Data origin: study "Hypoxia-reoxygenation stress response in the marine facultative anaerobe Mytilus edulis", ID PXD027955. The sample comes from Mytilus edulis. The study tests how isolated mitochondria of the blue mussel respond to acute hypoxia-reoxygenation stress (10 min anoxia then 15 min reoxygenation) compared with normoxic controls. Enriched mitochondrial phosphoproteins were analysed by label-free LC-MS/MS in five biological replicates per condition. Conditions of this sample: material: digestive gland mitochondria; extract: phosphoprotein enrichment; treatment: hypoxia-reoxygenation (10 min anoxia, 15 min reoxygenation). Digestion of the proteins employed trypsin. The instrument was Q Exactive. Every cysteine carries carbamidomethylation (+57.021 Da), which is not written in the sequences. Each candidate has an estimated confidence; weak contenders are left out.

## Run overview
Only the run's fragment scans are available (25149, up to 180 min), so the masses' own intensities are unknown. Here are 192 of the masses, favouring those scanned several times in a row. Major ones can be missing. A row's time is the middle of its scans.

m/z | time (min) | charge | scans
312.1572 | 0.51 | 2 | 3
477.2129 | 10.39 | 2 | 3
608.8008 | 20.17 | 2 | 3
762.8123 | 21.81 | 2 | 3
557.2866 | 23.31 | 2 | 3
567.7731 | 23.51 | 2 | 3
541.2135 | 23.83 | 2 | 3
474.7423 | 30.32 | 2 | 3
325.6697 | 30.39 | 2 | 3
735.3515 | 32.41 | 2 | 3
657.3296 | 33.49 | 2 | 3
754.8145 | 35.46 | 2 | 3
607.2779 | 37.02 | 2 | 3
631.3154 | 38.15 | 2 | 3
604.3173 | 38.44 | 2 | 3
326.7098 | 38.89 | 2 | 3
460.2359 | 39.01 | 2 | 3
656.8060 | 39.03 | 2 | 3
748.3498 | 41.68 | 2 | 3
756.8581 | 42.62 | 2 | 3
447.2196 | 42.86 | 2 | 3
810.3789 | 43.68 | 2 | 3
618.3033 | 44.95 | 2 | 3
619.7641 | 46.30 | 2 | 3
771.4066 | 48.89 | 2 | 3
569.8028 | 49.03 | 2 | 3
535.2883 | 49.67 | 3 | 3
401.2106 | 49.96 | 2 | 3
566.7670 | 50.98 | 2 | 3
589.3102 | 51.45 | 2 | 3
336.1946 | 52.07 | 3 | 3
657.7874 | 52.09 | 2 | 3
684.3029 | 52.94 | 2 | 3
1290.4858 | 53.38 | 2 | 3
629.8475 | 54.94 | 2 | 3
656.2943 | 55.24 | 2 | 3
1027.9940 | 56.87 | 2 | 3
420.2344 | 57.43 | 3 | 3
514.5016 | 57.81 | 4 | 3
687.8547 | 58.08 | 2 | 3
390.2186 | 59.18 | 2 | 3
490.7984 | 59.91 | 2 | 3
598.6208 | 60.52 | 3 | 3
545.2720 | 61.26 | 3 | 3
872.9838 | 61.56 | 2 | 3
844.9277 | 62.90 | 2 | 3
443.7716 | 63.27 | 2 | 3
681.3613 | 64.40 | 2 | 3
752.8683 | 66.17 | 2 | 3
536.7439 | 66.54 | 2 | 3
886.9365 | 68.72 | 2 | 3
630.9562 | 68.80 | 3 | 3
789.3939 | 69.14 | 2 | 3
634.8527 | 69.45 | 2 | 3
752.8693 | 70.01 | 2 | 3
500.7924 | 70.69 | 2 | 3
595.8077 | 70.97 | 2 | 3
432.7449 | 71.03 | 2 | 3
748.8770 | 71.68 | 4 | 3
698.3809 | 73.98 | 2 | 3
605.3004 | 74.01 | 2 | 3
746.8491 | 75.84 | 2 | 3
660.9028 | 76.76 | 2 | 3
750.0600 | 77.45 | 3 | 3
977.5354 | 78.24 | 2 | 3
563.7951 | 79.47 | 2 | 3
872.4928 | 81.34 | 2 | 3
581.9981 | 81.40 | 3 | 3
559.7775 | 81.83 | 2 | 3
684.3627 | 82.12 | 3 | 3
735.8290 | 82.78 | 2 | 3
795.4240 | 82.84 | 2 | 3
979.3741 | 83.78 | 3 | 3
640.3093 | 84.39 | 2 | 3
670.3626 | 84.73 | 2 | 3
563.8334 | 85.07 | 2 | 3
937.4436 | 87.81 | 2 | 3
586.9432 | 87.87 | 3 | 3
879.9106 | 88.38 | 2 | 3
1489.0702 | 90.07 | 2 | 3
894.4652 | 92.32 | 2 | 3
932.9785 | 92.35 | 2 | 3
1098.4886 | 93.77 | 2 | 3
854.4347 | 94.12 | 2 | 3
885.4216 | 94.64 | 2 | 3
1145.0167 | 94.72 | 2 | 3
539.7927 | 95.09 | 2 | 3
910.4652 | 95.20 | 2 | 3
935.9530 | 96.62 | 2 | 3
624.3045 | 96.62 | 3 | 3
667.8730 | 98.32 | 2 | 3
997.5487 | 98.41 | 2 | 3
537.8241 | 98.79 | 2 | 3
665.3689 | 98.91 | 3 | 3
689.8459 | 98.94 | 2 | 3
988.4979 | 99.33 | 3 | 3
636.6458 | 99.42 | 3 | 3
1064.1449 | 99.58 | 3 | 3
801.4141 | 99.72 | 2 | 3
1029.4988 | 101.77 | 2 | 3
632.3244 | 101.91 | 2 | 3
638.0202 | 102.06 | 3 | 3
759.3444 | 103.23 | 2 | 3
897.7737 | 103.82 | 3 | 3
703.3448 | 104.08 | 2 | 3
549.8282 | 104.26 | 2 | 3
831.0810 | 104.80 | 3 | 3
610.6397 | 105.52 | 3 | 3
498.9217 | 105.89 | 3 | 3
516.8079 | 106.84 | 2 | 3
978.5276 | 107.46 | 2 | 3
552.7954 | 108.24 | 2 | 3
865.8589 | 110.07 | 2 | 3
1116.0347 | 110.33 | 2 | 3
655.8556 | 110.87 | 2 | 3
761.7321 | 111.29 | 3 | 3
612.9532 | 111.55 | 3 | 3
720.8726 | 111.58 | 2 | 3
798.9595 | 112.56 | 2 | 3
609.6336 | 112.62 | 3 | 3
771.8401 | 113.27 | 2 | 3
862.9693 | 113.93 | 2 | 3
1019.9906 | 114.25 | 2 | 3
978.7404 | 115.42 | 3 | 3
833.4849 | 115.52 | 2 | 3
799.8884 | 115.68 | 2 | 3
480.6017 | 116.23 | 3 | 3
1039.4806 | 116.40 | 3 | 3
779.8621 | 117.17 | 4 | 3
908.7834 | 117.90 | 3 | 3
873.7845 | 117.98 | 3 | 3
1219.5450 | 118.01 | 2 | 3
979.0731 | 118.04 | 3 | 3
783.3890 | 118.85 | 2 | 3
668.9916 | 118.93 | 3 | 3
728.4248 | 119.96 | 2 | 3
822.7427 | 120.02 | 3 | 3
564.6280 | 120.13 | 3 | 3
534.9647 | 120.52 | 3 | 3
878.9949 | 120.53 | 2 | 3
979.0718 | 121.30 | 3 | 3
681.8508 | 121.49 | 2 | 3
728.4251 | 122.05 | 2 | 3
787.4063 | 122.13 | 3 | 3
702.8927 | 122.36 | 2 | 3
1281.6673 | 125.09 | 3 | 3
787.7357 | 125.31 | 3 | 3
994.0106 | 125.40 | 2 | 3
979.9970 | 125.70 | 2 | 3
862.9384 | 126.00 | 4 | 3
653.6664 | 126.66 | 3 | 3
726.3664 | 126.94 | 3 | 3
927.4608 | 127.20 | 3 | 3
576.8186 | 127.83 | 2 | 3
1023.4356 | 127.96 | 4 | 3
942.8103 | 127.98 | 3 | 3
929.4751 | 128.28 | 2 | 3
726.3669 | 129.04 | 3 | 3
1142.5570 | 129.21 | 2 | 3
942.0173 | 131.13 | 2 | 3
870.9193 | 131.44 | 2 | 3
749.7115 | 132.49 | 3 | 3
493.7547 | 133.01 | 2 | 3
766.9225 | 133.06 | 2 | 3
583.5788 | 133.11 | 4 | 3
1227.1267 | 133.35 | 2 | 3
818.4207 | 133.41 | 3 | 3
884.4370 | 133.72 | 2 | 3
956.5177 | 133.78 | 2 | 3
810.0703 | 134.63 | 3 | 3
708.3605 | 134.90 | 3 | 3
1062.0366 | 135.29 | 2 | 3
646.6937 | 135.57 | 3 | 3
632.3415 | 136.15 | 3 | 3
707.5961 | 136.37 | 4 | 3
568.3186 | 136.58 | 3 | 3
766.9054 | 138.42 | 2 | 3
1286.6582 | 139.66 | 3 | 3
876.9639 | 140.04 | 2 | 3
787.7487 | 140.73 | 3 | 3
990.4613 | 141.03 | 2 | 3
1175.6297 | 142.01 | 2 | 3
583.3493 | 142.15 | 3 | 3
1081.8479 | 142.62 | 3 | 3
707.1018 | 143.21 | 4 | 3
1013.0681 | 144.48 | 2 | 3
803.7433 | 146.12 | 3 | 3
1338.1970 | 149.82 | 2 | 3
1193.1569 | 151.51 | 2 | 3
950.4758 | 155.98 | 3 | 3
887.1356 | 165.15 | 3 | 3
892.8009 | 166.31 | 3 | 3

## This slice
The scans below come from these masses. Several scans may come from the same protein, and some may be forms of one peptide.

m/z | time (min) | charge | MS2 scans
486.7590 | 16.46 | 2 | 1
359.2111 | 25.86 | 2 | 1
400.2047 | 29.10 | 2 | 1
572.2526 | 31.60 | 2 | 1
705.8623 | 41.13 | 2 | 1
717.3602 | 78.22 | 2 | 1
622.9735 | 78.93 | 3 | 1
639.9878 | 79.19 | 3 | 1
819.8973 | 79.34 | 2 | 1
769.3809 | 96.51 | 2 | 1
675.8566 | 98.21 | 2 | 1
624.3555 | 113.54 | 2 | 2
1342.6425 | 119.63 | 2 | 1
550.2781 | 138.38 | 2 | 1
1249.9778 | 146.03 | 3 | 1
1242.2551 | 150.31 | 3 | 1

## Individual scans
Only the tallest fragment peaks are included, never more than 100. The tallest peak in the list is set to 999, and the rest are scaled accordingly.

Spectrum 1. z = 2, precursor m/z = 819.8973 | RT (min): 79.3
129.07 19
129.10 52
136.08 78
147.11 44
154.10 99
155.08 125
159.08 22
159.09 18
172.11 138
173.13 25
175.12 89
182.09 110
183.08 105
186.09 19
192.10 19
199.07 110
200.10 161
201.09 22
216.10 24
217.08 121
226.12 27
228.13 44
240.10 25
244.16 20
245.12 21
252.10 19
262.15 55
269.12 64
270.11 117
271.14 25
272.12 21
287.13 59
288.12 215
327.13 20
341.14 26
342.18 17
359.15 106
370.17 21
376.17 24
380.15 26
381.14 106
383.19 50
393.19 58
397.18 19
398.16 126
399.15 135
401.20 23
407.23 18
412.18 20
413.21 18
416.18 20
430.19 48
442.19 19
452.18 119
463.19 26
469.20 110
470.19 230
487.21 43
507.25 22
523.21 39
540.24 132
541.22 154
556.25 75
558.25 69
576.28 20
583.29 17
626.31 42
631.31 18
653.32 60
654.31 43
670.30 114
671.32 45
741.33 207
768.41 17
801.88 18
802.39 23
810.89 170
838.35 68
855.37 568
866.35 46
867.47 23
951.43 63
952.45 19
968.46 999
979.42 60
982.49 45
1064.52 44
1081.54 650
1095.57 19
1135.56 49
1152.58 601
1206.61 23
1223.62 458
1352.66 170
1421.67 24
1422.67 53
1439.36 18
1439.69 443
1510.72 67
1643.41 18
Candidate: QASEAAILNANYMSR
Chance of being right: 99%
Ions assigned:
136.08  imm. Y
159.08  internal AS
172.11  a2
175.12  y1
182.09  b2-H2O
183.08  b2-NH3
186.09  internal NA
199.07  internal SE-H2O
200.10  b2
201.09  internal EA
217.08  internal SE
228.13  internal LN
245.12  y2-NH3
262.15  y2
269.12  b3-H2O
270.11  b3-NH3
272.12  internal EAA
287.13  b3
288.12  internal ASE
359.15  internal ASEA
376.17  y3-NH3
393.19  y3
398.16  b4-H2O
399.15  b4-NH3
413.21  internal LNAN
416.18  b4
463.19  internal NANY
469.20  b5-H2O
470.19  b5-NH3
487.21  b5
540.24  b6-H2O
541.22  b6-NH3
556.25  y4
558.25  b6
653.32  b7-H2O
654.31  b7-NH3
670.30  y5
741.33  y6
810.89  precursor-H2O 2+
838.35  y7-NH3
855.37  y7
951.43  y8-NH3
968.46  y8
1064.52  y9-NH3
1081.54  y9
1135.56  y10-NH3
1152.58  y10
1223.62  y11
1352.66  y12
1421.67  y13-H2O
1422.67  y13-NH3
1439.69  y13
1510.72  y14

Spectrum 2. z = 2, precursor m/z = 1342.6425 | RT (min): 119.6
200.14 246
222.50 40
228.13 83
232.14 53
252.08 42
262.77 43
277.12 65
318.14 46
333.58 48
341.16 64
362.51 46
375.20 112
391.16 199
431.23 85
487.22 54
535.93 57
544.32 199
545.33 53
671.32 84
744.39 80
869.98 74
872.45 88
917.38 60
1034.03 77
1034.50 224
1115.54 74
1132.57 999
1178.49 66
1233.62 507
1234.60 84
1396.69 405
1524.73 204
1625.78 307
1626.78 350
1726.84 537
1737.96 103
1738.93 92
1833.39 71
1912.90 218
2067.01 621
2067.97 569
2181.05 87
Candidate: NIFENPGWTTQYTPYQAELAQGR
Chance of being right: 99%
Ions assigned:
200.14  a2
228.13  b2
232.14  y2
277.12  internal FE
341.16  internal PGW
375.20  b3
391.16  internal FEN
431.23  y4
487.22  b4-NH3
544.32  y5
671.32  internal PGWTTQ
744.39  y7
872.45  y8
1115.54  y10-NH3
1132.57  y10
1233.62  y11
1396.69  y12
1524.73  y13
1625.78  y14
1626.78  y14 13C
1726.84  y15
1912.90  y16
2067.01  y18
2181.05  y19

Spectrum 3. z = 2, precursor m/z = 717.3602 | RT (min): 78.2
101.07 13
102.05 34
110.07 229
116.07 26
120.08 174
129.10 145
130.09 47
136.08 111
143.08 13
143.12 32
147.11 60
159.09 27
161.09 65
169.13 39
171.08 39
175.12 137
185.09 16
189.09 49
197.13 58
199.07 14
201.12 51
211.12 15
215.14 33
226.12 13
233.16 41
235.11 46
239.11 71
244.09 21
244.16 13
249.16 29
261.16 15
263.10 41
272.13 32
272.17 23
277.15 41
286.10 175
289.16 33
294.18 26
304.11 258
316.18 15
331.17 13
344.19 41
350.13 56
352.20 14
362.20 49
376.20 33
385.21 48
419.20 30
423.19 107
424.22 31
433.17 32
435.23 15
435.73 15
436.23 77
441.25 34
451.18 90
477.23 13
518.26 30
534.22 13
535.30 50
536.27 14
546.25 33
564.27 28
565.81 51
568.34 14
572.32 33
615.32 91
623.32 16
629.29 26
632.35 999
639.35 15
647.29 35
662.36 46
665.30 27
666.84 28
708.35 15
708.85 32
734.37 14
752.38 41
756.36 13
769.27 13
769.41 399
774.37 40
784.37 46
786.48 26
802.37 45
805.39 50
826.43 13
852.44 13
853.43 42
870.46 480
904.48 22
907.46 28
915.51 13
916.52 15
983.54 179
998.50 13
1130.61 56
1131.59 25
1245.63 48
Candidate: TSDFLTHPVFNR
Chance of being right: 99%
Ions assigned:
110.07  imm. H
120.08  imm. F
161.09  a2
169.13  internal PV-CO
171.08  b2-H2O
175.12  y1
189.09  b2
197.13  internal PV
211.12  internal TH-CO
215.14  internal LT
233.16  internal FL-CO
235.11  internal DF-CO
239.11  internal TH
261.16  internal FL
263.10  internal DF
272.13  y2-NH3
286.10  b3-H2O
289.16  y2
304.11  b3
344.19  internal PVF
350.13  internal SDF
352.20  internal LTH
362.20  internal FLT
385.21  y6 2+
419.20  y3-NH3
423.19  a4
433.17  b4-H2O
435.23  internal THPV
435.73  y7 2+
436.23  y3
451.18  b4
477.23  internal DFLT
535.30  y4
536.27  a5
546.25  b5-H2O
564.27  b5
565.81  y9 2+
615.32  y5-NH3
623.32  y10 2+
632.35  y5
647.29  b6-H2O
666.84  y11 2+
708.35  precursor-H2O 2+
708.85  precursor-NH3 2+
752.38  y6-NH3
769.41  y6
774.37  a7
784.37  b7-H2O
802.37  b7
852.44  y7-H2O
853.43  y7-NH3
870.46  y7
983.54  y8
998.50  b9
1130.61  y9
1245.63  y10

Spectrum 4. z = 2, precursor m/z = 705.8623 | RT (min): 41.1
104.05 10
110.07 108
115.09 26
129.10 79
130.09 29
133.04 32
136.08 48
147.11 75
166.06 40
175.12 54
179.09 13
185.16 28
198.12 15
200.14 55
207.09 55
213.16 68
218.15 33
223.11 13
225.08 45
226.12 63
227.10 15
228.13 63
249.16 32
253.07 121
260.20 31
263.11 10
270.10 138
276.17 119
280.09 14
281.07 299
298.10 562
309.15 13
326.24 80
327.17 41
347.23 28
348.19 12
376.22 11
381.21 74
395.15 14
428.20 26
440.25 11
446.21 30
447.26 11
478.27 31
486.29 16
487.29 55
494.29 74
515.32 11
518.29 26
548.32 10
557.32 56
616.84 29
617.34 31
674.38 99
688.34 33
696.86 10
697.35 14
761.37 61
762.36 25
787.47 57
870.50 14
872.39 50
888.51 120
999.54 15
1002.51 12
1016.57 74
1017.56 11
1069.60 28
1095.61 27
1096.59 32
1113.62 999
Candidate: CHPQTIGVIETR
Chance of being right: 99%
Ions assigned:
110.07  imm. H
133.04  a1
175.12  y1
185.16  internal VI-CO
198.12  internal PQ-CO
213.16  internal VI
226.12  internal PQ
270.10  a2
276.17  y2
280.09  b2-H2O
298.10  b2
309.15  internal PQT-H2O
327.17  internal PQT
395.15  b3
440.25  internal PQTI
518.29  y4
557.32  y10 2+
616.84  y11-H2O 2+
617.34  y11-H2O 2+ 13C
674.38  y6
696.86  precursor-H2O 2+
697.35  precursor-NH3 2+
787.47  y7
870.50  y8-H2O
888.51  y8
999.54  y9-NH3
1016.57  y9
1095.61  y10-H2O
1096.59  y10-NH3
1113.62  y10

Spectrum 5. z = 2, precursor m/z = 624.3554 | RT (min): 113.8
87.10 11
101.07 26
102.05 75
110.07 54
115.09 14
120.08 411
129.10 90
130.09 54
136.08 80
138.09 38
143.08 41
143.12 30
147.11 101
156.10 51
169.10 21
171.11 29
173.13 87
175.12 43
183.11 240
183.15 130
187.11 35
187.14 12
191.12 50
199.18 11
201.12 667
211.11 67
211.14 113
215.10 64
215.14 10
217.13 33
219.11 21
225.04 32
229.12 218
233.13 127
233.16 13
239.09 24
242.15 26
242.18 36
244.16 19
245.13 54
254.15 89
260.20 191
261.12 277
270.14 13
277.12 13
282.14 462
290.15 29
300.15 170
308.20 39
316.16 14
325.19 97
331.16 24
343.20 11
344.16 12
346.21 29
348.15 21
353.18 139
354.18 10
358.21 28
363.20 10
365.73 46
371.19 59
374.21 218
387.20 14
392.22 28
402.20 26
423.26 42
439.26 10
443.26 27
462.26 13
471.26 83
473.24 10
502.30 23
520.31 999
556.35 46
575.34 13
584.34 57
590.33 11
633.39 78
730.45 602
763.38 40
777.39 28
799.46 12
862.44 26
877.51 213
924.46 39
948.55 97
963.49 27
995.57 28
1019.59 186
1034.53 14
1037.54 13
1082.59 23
Candidate: EVAAFPLPYLK
Chance of being right: 99%
Ions assigned:
102.05  a1
115.09  internal AA-CO
120.08  imm. F
129.10  y1-H2O
130.09  y1-NH3
136.08  imm. Y
143.08  internal AA
143.12  internal VA-CO
147.11  y1
171.11  internal VA
183.15  internal PL-CO
191.12  internal AF-CO
201.12  a2
211.11  b2-H2O
211.14  internal PL
217.13  internal FP-CO
219.11  internal AF
229.12  b2
233.13  internal PY-CO
242.15  internal VAA
242.18  y2-H2O
245.13  internal FP
260.20  y2
261.12  internal PY
282.14  b3-H2O
290.15  internal AAF
300.15  b3
308.20  internal PLP
343.20  a4
353.18  b4-H2O
358.21  internal FPL
365.73  y6 2+
371.19  b4
374.21  internal LPY
387.20  internal AAFP
423.26  y3
439.26  y7 2+
471.26  internal PLPY
502.30  y4-H2O
520.31  y4
584.34  internal PLPYL
633.39  y5
730.45  y6
877.51  y7
948.55  y8
1019.59  y9

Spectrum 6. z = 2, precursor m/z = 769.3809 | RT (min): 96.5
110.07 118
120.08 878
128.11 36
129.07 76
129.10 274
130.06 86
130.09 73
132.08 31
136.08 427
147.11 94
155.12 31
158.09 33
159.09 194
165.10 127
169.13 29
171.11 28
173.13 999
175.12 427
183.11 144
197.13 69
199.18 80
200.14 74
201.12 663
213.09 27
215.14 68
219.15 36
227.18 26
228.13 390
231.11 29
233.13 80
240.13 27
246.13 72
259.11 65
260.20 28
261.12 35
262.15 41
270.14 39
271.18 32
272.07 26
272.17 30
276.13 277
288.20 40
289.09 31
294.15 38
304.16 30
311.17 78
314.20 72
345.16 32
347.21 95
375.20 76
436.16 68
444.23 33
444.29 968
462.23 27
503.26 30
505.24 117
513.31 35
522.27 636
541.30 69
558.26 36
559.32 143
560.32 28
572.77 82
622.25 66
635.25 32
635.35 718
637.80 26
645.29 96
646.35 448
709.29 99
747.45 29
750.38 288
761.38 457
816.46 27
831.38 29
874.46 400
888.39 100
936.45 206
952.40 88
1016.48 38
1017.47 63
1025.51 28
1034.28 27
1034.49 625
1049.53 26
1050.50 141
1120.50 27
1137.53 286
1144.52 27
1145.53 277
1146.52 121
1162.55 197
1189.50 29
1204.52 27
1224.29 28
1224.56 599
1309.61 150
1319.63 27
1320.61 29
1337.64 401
Candidate: TVISSNWDLPYSR
Chance of being right: 90%
Ions assigned:
136.08  imm. Y
158.09  y1-NH3
159.09  imm. W
173.13  a2
175.12  y1
183.11  b2-H2O
201.12  b2
233.13  internal PY-CO
261.12  internal PY
262.15  y2
314.20  b3
505.24  y4-NH3
522.27  y4
635.35  y5
750.38  y6
936.45  y7
1050.50  y8
1120.50  y9-NH3
1137.53  y9
1224.56  y10
1319.63  y11-H2O
1320.61  y11-NH3
1337.64  y11

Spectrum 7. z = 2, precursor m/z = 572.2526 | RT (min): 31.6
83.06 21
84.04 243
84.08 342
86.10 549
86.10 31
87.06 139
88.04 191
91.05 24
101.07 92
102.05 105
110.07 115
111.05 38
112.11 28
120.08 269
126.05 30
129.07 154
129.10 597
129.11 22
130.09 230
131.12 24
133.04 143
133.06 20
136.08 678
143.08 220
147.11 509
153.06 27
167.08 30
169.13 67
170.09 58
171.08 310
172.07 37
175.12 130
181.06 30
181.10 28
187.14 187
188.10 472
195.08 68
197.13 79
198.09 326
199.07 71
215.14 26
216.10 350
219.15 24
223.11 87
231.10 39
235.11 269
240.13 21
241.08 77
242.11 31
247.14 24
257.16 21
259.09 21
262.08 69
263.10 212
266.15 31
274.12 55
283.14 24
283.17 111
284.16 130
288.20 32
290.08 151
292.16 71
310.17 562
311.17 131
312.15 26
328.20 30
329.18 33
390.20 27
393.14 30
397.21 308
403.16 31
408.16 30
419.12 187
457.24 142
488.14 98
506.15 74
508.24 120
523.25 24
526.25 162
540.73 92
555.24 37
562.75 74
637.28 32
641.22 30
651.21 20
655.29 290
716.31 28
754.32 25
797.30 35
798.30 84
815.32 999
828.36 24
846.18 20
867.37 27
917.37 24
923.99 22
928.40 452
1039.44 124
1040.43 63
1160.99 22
Candidate: NTICEESYK
Chance of being right: 99%
Ions assigned:
84.04  imm. E-H2O
84.08  imm. K-NH3
86.10  imm. L/I
87.06  a1
102.05  imm. E
129.10  y1-H2O
130.09  y1-NH3
133.04  imm. C(cam)
136.08  imm. Y
147.11  y1
187.14  internal TI-CO
188.10  a2
197.13  internal TI-H2O
198.09  b2-H2O
199.07  b2-NH3
215.14  internal TI
216.10  b2
231.10  internal EE-CO
241.08  internal EE-H2O
259.09  internal EE
262.08  internal CE-CO
274.12  internal IC
290.08  internal CE
292.16  y2-H2O
310.17  y2
311.17  b3-H2O
312.15  b3-NH3
329.18  b3
397.21  y3
403.16  internal ICE
408.16  y6 2+
419.12  internal CEE
506.15  internal CEES
508.24  y4-H2O
526.25  y4
637.28  y5-H2O
655.29  y5
797.30  y6-H2O
798.30  y6-NH3
815.32  y6
928.40  y7

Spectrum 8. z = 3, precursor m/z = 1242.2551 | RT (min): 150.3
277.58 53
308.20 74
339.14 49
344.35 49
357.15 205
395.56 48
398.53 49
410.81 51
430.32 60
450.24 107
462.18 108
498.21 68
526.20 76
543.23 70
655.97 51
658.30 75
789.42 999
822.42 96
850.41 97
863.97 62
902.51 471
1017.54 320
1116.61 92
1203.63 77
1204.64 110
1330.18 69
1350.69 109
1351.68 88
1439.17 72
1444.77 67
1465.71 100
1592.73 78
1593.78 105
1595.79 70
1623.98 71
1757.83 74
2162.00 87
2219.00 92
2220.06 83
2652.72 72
Candidate: QNNWPPLPGFCPVGPCFYQDFSVDIPLEFQR
Chance of being right: 90%
Ions assigned:
308.20  internal PPL
339.14  b3-H2O
357.15  b3
450.24  y3
462.18  internal PGFC
526.20  b4-NH3
543.23  b4
658.30  internal PGFCPV
789.42  y6
822.42  a7
850.41  b7
902.51  y7
1017.54  y8
1116.61  y9
1203.63  y10
1204.64  y10 13C
1350.69  y11
1465.71  y12
1593.78  y13

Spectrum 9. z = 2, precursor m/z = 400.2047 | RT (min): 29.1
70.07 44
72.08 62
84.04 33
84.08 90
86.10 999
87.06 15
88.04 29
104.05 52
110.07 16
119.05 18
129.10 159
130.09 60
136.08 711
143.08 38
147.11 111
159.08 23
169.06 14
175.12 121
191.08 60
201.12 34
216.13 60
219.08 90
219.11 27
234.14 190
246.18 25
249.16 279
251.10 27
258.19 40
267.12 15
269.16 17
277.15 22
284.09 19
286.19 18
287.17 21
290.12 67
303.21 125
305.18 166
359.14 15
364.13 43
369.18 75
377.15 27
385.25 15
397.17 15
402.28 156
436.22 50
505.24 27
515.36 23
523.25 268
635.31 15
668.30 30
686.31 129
Candidate: LYSMASK
Chance of being right: 98%
Ions assigned:
84.08  imm. K-NH3
86.10  imm. L/I
104.05  imm. M
129.10  y1-H2O
130.09  y1-NH3
136.08  imm. Y
147.11  y1
159.08  internal AS
191.08  internal SM-CO
216.13  y2-H2O
219.08  internal SM
234.14  y2
249.16  a2
251.10  internal YS
277.15  b2
287.17  y3-H2O
290.12  internal SMA
305.18  y3
377.15  internal SMAS
436.22  y4
505.24  y5-H2O
523.25  y5
668.30  y6-H2O
686.31  y6

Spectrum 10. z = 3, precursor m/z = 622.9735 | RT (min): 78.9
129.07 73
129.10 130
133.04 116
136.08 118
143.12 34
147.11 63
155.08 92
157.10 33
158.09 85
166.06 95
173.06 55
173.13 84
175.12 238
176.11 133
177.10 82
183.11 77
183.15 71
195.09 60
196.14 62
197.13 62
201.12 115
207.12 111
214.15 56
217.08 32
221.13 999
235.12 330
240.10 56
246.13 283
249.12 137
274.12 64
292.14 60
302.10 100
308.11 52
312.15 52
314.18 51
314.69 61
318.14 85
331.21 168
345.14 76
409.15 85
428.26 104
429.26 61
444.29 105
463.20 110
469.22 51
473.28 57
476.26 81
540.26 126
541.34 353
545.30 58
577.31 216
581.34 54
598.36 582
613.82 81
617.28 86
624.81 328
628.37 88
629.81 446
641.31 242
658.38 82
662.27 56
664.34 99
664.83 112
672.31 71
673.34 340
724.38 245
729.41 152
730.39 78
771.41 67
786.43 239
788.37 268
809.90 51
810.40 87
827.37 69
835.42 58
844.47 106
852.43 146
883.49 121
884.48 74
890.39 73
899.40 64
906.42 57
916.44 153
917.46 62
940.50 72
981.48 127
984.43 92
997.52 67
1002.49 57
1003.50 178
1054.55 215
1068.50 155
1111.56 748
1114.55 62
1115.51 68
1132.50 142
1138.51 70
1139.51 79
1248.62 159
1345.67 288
Candidate: TFCIPHGGGGPGMGPIGVR
Chance of being right: 99%
Ions assigned:
129.10  internal GV-CO
133.04  imm. C(cam)
155.08  internal GP
157.10  internal GV
158.09  y1-NH3
175.12  y1
195.09  internal HG
207.12  internal PH-CO
221.13  a2
235.12  internal PH
246.13  internal CI-CO
249.12  b2
274.12  internal CI
292.14  internal PHG
308.11  internal FC
314.18  y3-NH3
331.21  y3
409.15  b3
444.29  y4
463.20  internal PHGGGG
541.34  y5
581.34  y6-NH3
598.36  y6
624.81  y14 2+
673.34  y15 2+
729.41  y7
786.43  y8
809.90  y17 2+
810.40  y17 2+ 13C
940.50  y10
984.43  b10
997.52  y11
1054.55  y12
1111.56  y13
1138.51  b12
1139.51  b12 13C
1248.62  y14
1345.67  y15

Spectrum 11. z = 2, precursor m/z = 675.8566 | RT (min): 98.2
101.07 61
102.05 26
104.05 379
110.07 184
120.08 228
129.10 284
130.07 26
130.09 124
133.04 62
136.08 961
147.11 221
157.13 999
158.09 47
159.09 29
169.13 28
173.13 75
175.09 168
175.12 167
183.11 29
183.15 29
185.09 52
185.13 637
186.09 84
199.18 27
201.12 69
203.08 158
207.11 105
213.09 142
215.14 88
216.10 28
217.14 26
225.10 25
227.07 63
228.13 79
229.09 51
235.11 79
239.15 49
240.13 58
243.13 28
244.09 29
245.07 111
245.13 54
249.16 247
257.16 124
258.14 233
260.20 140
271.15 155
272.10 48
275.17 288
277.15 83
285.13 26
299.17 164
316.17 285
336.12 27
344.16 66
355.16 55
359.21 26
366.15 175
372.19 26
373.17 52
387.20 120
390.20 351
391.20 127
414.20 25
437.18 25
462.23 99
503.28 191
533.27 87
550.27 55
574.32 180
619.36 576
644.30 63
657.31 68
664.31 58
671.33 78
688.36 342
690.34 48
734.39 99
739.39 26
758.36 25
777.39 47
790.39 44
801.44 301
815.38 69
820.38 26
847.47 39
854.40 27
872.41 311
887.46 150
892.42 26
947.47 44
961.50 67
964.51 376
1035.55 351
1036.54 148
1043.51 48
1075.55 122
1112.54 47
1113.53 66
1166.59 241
Candidate: AIMAYLNAIDQK
Chance of being right: 99%
Ions assigned:
101.07  imm. Q
104.05  imm. M
129.10  y1-H2O
130.09  y1-NH3
136.08  imm. Y
147.11  y1
157.13  a2
158.09  internal NA-CO
175.09  internal MA-CO
185.13  b2
186.09  internal NA
203.08  internal MA
207.11  internal AY-CO
216.10  internal DQ-CO
228.13  internal LN
235.11  internal AY
244.09  internal DQ
249.16  internal YL-CO
257.16  y2-H2O
258.14  y2-NH3
275.17  y2
277.15  internal YL
299.17  internal LNA
316.17  b3
359.21  a4
366.15  internal MAY
372.19  y3-H2O
373.17  y3-NH3
387.20  b4
390.20  y3
391.20  internal YLN
414.20  internal NAID
462.23  internal AYLN
503.28  y4
550.27  b5
574.32  y5
671.33  y6-NH3
688.36  y6
777.39  b7
801.44  y7
964.51  y8
1035.55  y9
1166.59  y10

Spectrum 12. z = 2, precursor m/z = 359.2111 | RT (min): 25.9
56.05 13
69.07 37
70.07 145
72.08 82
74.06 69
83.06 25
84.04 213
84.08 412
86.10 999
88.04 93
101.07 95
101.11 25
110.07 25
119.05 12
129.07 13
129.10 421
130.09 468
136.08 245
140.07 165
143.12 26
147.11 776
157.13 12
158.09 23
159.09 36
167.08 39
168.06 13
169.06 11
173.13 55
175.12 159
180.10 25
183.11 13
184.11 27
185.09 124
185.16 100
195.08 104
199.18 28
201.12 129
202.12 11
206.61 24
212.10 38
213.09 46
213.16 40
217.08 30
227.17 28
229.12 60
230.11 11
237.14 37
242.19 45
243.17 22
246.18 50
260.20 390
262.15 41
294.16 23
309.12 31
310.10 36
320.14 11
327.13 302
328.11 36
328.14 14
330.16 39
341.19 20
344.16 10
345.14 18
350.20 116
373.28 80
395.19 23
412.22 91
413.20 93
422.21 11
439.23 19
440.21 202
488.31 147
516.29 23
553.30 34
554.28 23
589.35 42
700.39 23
Candidate: SAADILK
Chance of being right: 55%
Runners-up: AASDLLK 15%; TDAGLLK 10%
Different peptides fit this precursor.
Ions assigned under the best match:
84.08  imm. K-NH3
86.10  imm. L/I
88.04  imm. D
101.11  imm. K
129.10  y1-H2O
130.09  y1-NH3
147.11  y1
199.18  internal IL-CO
201.12  internal DI-CO
202.12  a3
212.10  b3-H2O
227.17  internal IL
229.12  internal DI
230.11  b3
242.19  y2-H2O
243.17  y2-NH3
260.20  y2
327.13  b4-H2O
345.14  b4
350.20  precursor-H2O 2+
373.28  y3
440.21  b5-H2O
488.31  y4
553.30  b6-H2O

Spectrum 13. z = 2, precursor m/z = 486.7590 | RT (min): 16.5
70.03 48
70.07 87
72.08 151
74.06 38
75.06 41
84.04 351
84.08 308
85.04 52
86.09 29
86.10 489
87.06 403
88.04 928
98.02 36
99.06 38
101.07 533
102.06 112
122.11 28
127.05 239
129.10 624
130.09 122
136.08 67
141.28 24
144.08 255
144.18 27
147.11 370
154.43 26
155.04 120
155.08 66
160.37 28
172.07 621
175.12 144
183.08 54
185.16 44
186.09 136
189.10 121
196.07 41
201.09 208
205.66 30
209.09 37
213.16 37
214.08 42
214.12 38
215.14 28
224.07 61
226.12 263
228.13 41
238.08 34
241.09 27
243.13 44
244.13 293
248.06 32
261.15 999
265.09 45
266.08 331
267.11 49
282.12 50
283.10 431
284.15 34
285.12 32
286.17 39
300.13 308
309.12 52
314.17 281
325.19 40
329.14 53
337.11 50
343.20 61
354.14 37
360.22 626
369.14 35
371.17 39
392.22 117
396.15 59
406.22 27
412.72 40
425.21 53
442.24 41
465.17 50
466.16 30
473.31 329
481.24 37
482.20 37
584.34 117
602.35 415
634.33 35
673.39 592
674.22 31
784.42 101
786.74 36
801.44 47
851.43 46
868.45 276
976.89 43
Candidate: NGQAEIVNK
Chance of being right: 99%
Ions assigned:
72.08  imm. V
84.04  imm. E-H2O
84.08  imm. K-NH3
86.10  imm. L/I
87.06  a1
101.07  imm. Q
102.06  imm. E
129.10  y1-H2O
130.09  y1-NH3
144.08  a2
147.11  y1
155.04  b2-NH3
172.07  b2
183.08  internal AE-H2O
185.16  internal IV-CO
186.09  internal GQ
201.09  internal AE
213.16  internal IV
214.12  internal VN
243.13  internal EI
244.13  y2-NH3
261.15  y2
282.12  b3-H2O
283.10  b3-NH3
300.13  b3
314.17  internal AEI
329.14  internal QAE
343.20  y3-NH3
354.14  b4-NH3
360.22  y3
392.22  y7-H2O 2+
473.31  y4
482.20  b5-H2O
584.34  y5-H2O
602.35  y5
673.39  y6
784.42  y7-NH3
801.44  y7

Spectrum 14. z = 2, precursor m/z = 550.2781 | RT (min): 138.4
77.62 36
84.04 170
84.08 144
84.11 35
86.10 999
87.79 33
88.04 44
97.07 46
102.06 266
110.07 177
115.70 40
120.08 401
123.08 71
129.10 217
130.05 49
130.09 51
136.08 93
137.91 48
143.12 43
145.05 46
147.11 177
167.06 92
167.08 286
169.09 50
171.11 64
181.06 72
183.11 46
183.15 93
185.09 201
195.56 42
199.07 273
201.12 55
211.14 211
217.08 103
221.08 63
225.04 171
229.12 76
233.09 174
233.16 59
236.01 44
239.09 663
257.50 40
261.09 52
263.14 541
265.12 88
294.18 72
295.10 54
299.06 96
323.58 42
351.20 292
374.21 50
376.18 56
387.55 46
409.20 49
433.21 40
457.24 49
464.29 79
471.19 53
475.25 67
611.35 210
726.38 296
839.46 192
Candidate: EMLDFLGFK
Chance of being right: 99%
Ions assigned:
84.04  imm. E-H2O
84.08  imm. K-NH3
86.10  imm. L/I
88.04  imm. D
102.06  a1
120.08  imm. F
129.10  y1-H2O
130.09  y1-NH3
147.11  y1
233.09  a2
261.09  b2
294.18  y2
351.20  y3
376.18  internal LDF
464.29  y4
471.19  b4-H2O
611.35  y5
726.38  y6
839.46  y7

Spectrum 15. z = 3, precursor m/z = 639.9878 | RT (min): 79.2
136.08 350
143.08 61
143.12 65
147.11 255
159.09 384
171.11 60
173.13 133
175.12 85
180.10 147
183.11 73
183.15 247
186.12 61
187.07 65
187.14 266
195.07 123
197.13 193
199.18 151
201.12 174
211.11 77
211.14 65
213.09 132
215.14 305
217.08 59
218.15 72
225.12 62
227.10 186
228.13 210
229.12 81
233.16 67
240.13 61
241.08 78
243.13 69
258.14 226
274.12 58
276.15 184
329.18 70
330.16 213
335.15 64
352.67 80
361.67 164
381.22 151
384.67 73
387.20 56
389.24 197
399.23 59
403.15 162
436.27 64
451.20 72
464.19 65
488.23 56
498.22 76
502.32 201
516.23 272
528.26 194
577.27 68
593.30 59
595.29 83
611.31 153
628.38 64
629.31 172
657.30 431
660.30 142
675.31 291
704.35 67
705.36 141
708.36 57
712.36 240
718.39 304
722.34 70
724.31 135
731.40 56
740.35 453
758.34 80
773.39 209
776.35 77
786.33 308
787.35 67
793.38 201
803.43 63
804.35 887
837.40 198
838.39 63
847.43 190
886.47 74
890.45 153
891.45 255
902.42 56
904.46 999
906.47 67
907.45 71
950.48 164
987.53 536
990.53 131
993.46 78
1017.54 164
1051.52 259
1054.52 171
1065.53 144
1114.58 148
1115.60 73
Candidate: ELRM(+15.99)EEPLGETDLIEK
Chance of being right: 99%
Ions assigned:
147.11  y1
215.14  a2
225.12  b2-H2O
243.13  b2
258.14  y2-H2O
276.15  y2
330.16  internal TDL
381.22  b3-H2O
389.24  y3
399.23  b3
403.15  internal GETD
451.20  b7 2+
502.32  y4
528.26  b4-H2O
611.31  b5-CH4SO
657.30  b5-H2O
675.31  b5
718.39  y6
740.35  b6-CH4SO
776.35  a6
786.33  b6-H2O
804.35  b6
847.43  y7
904.46  y8
950.48  b8-CH4SO
1017.54  y9
1114.58  y10

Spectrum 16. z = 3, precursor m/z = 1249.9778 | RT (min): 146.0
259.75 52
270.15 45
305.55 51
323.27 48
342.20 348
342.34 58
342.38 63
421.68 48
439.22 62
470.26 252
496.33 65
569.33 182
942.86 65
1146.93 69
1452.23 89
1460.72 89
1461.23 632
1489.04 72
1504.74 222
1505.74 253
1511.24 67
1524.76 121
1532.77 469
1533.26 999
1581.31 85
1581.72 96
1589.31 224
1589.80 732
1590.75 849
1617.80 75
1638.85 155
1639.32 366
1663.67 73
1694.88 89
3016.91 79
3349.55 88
Candidate: DLLQVIGSPATLEQ(+0.98)ICEEIGPHPTAAIESTPFRR isolated at M+1
Chance of being right: 60%
Ions assigned:
270.15  internal PAT
342.20  b3
470.26  b4
569.33  b5
1452.23  y26-H2O 2+
1461.23  y26 2+
1504.74  y27 2+
1524.76  y28-NH3 2+
1533.26  y28 2+
1581.31  y29-NH3 2+
1589.80  y29 2+
1639.32  y30 2+

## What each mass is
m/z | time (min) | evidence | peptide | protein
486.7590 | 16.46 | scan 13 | NGQAEIVNK | Glycine cleavage system P protein (A0A8S3R8L1)
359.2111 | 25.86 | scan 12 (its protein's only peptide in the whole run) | SAADILK (uncertain) | Uncharacterized protein (A0A8S3RKL9), if the peptide is right (rests on one peptide)
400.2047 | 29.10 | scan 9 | LYSMASK | Glycine cleavage system P protein (A0A8S3R8L1)
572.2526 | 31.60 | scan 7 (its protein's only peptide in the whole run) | NTICEESYK | CERS5_6 (A0A8S3R086) (rests on one peptide)
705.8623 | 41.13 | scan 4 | CHPQTIGVIETR | Glycine cleavage system P protein (A0A8S3R8L1)
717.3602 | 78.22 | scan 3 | TSDFLTHPVFNR | Glycine cleavage system P protein (A0A8S3R8L1)
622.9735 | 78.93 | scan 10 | TFCIPHGGGGPGMGPIGVR | Glycine cleavage system P protein (A0A8S3R8L1)
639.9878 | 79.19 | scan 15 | ELRM(+15.99)EEPLGETDLIEK | Glycine cleavage system P protein (A0A8S3R8L1)
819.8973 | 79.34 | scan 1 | QASEAAILNANYMSR | Glycine cleavage system P protein (A0A8S3R8L1)
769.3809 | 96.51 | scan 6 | TVISSNWDLPYSR | Glycine cleavage system P protein (A0A8S3R8L1)
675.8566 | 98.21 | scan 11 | AIMAYLNAIDQK | Glycine cleavage system P protein (A0A8S3R8L1)
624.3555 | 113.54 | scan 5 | EVAAFPLPYLK | Glycine cleavage system P protein (A0A8S3R8L1)
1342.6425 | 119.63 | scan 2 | NIFENPGWTTQYTPYQAELAQGR | Glycine cleavage system P protein (A0A8S3R8L1)
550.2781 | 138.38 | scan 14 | EMLDFLGFK | Glycine cleavage system P protein (A0A8S3R8L1)
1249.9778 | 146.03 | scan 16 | DLLQVIGSPATLEQ(+0.98)ICEEIGPHPTAAIESTPFRR isolated at M+1 (uncertain) | Glycine cleavage system P protein (A0A8S3R8L1), if the peptide is right
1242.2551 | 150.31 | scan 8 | QNNWPPLPGFCPVGPCFYQDFSVDIPLEFQR | Secretory carrier-associated membrane protein (A0A8S3SJW0)

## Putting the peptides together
- Scans 1, 2, 3, 4, 5, 6, 9, 10, 11, 13, 14 and 15: 12 peptides of Glycine cleavage system P protein (MEDL_18607, A0A8S3R8L1). These scans cover residues 59-67, 86-108, 132-154, 207-218, 426-434, 499-510, 611-622, 738-756, 813-827 and 903-926 of its 973 residues. Scan 16 may belong here too.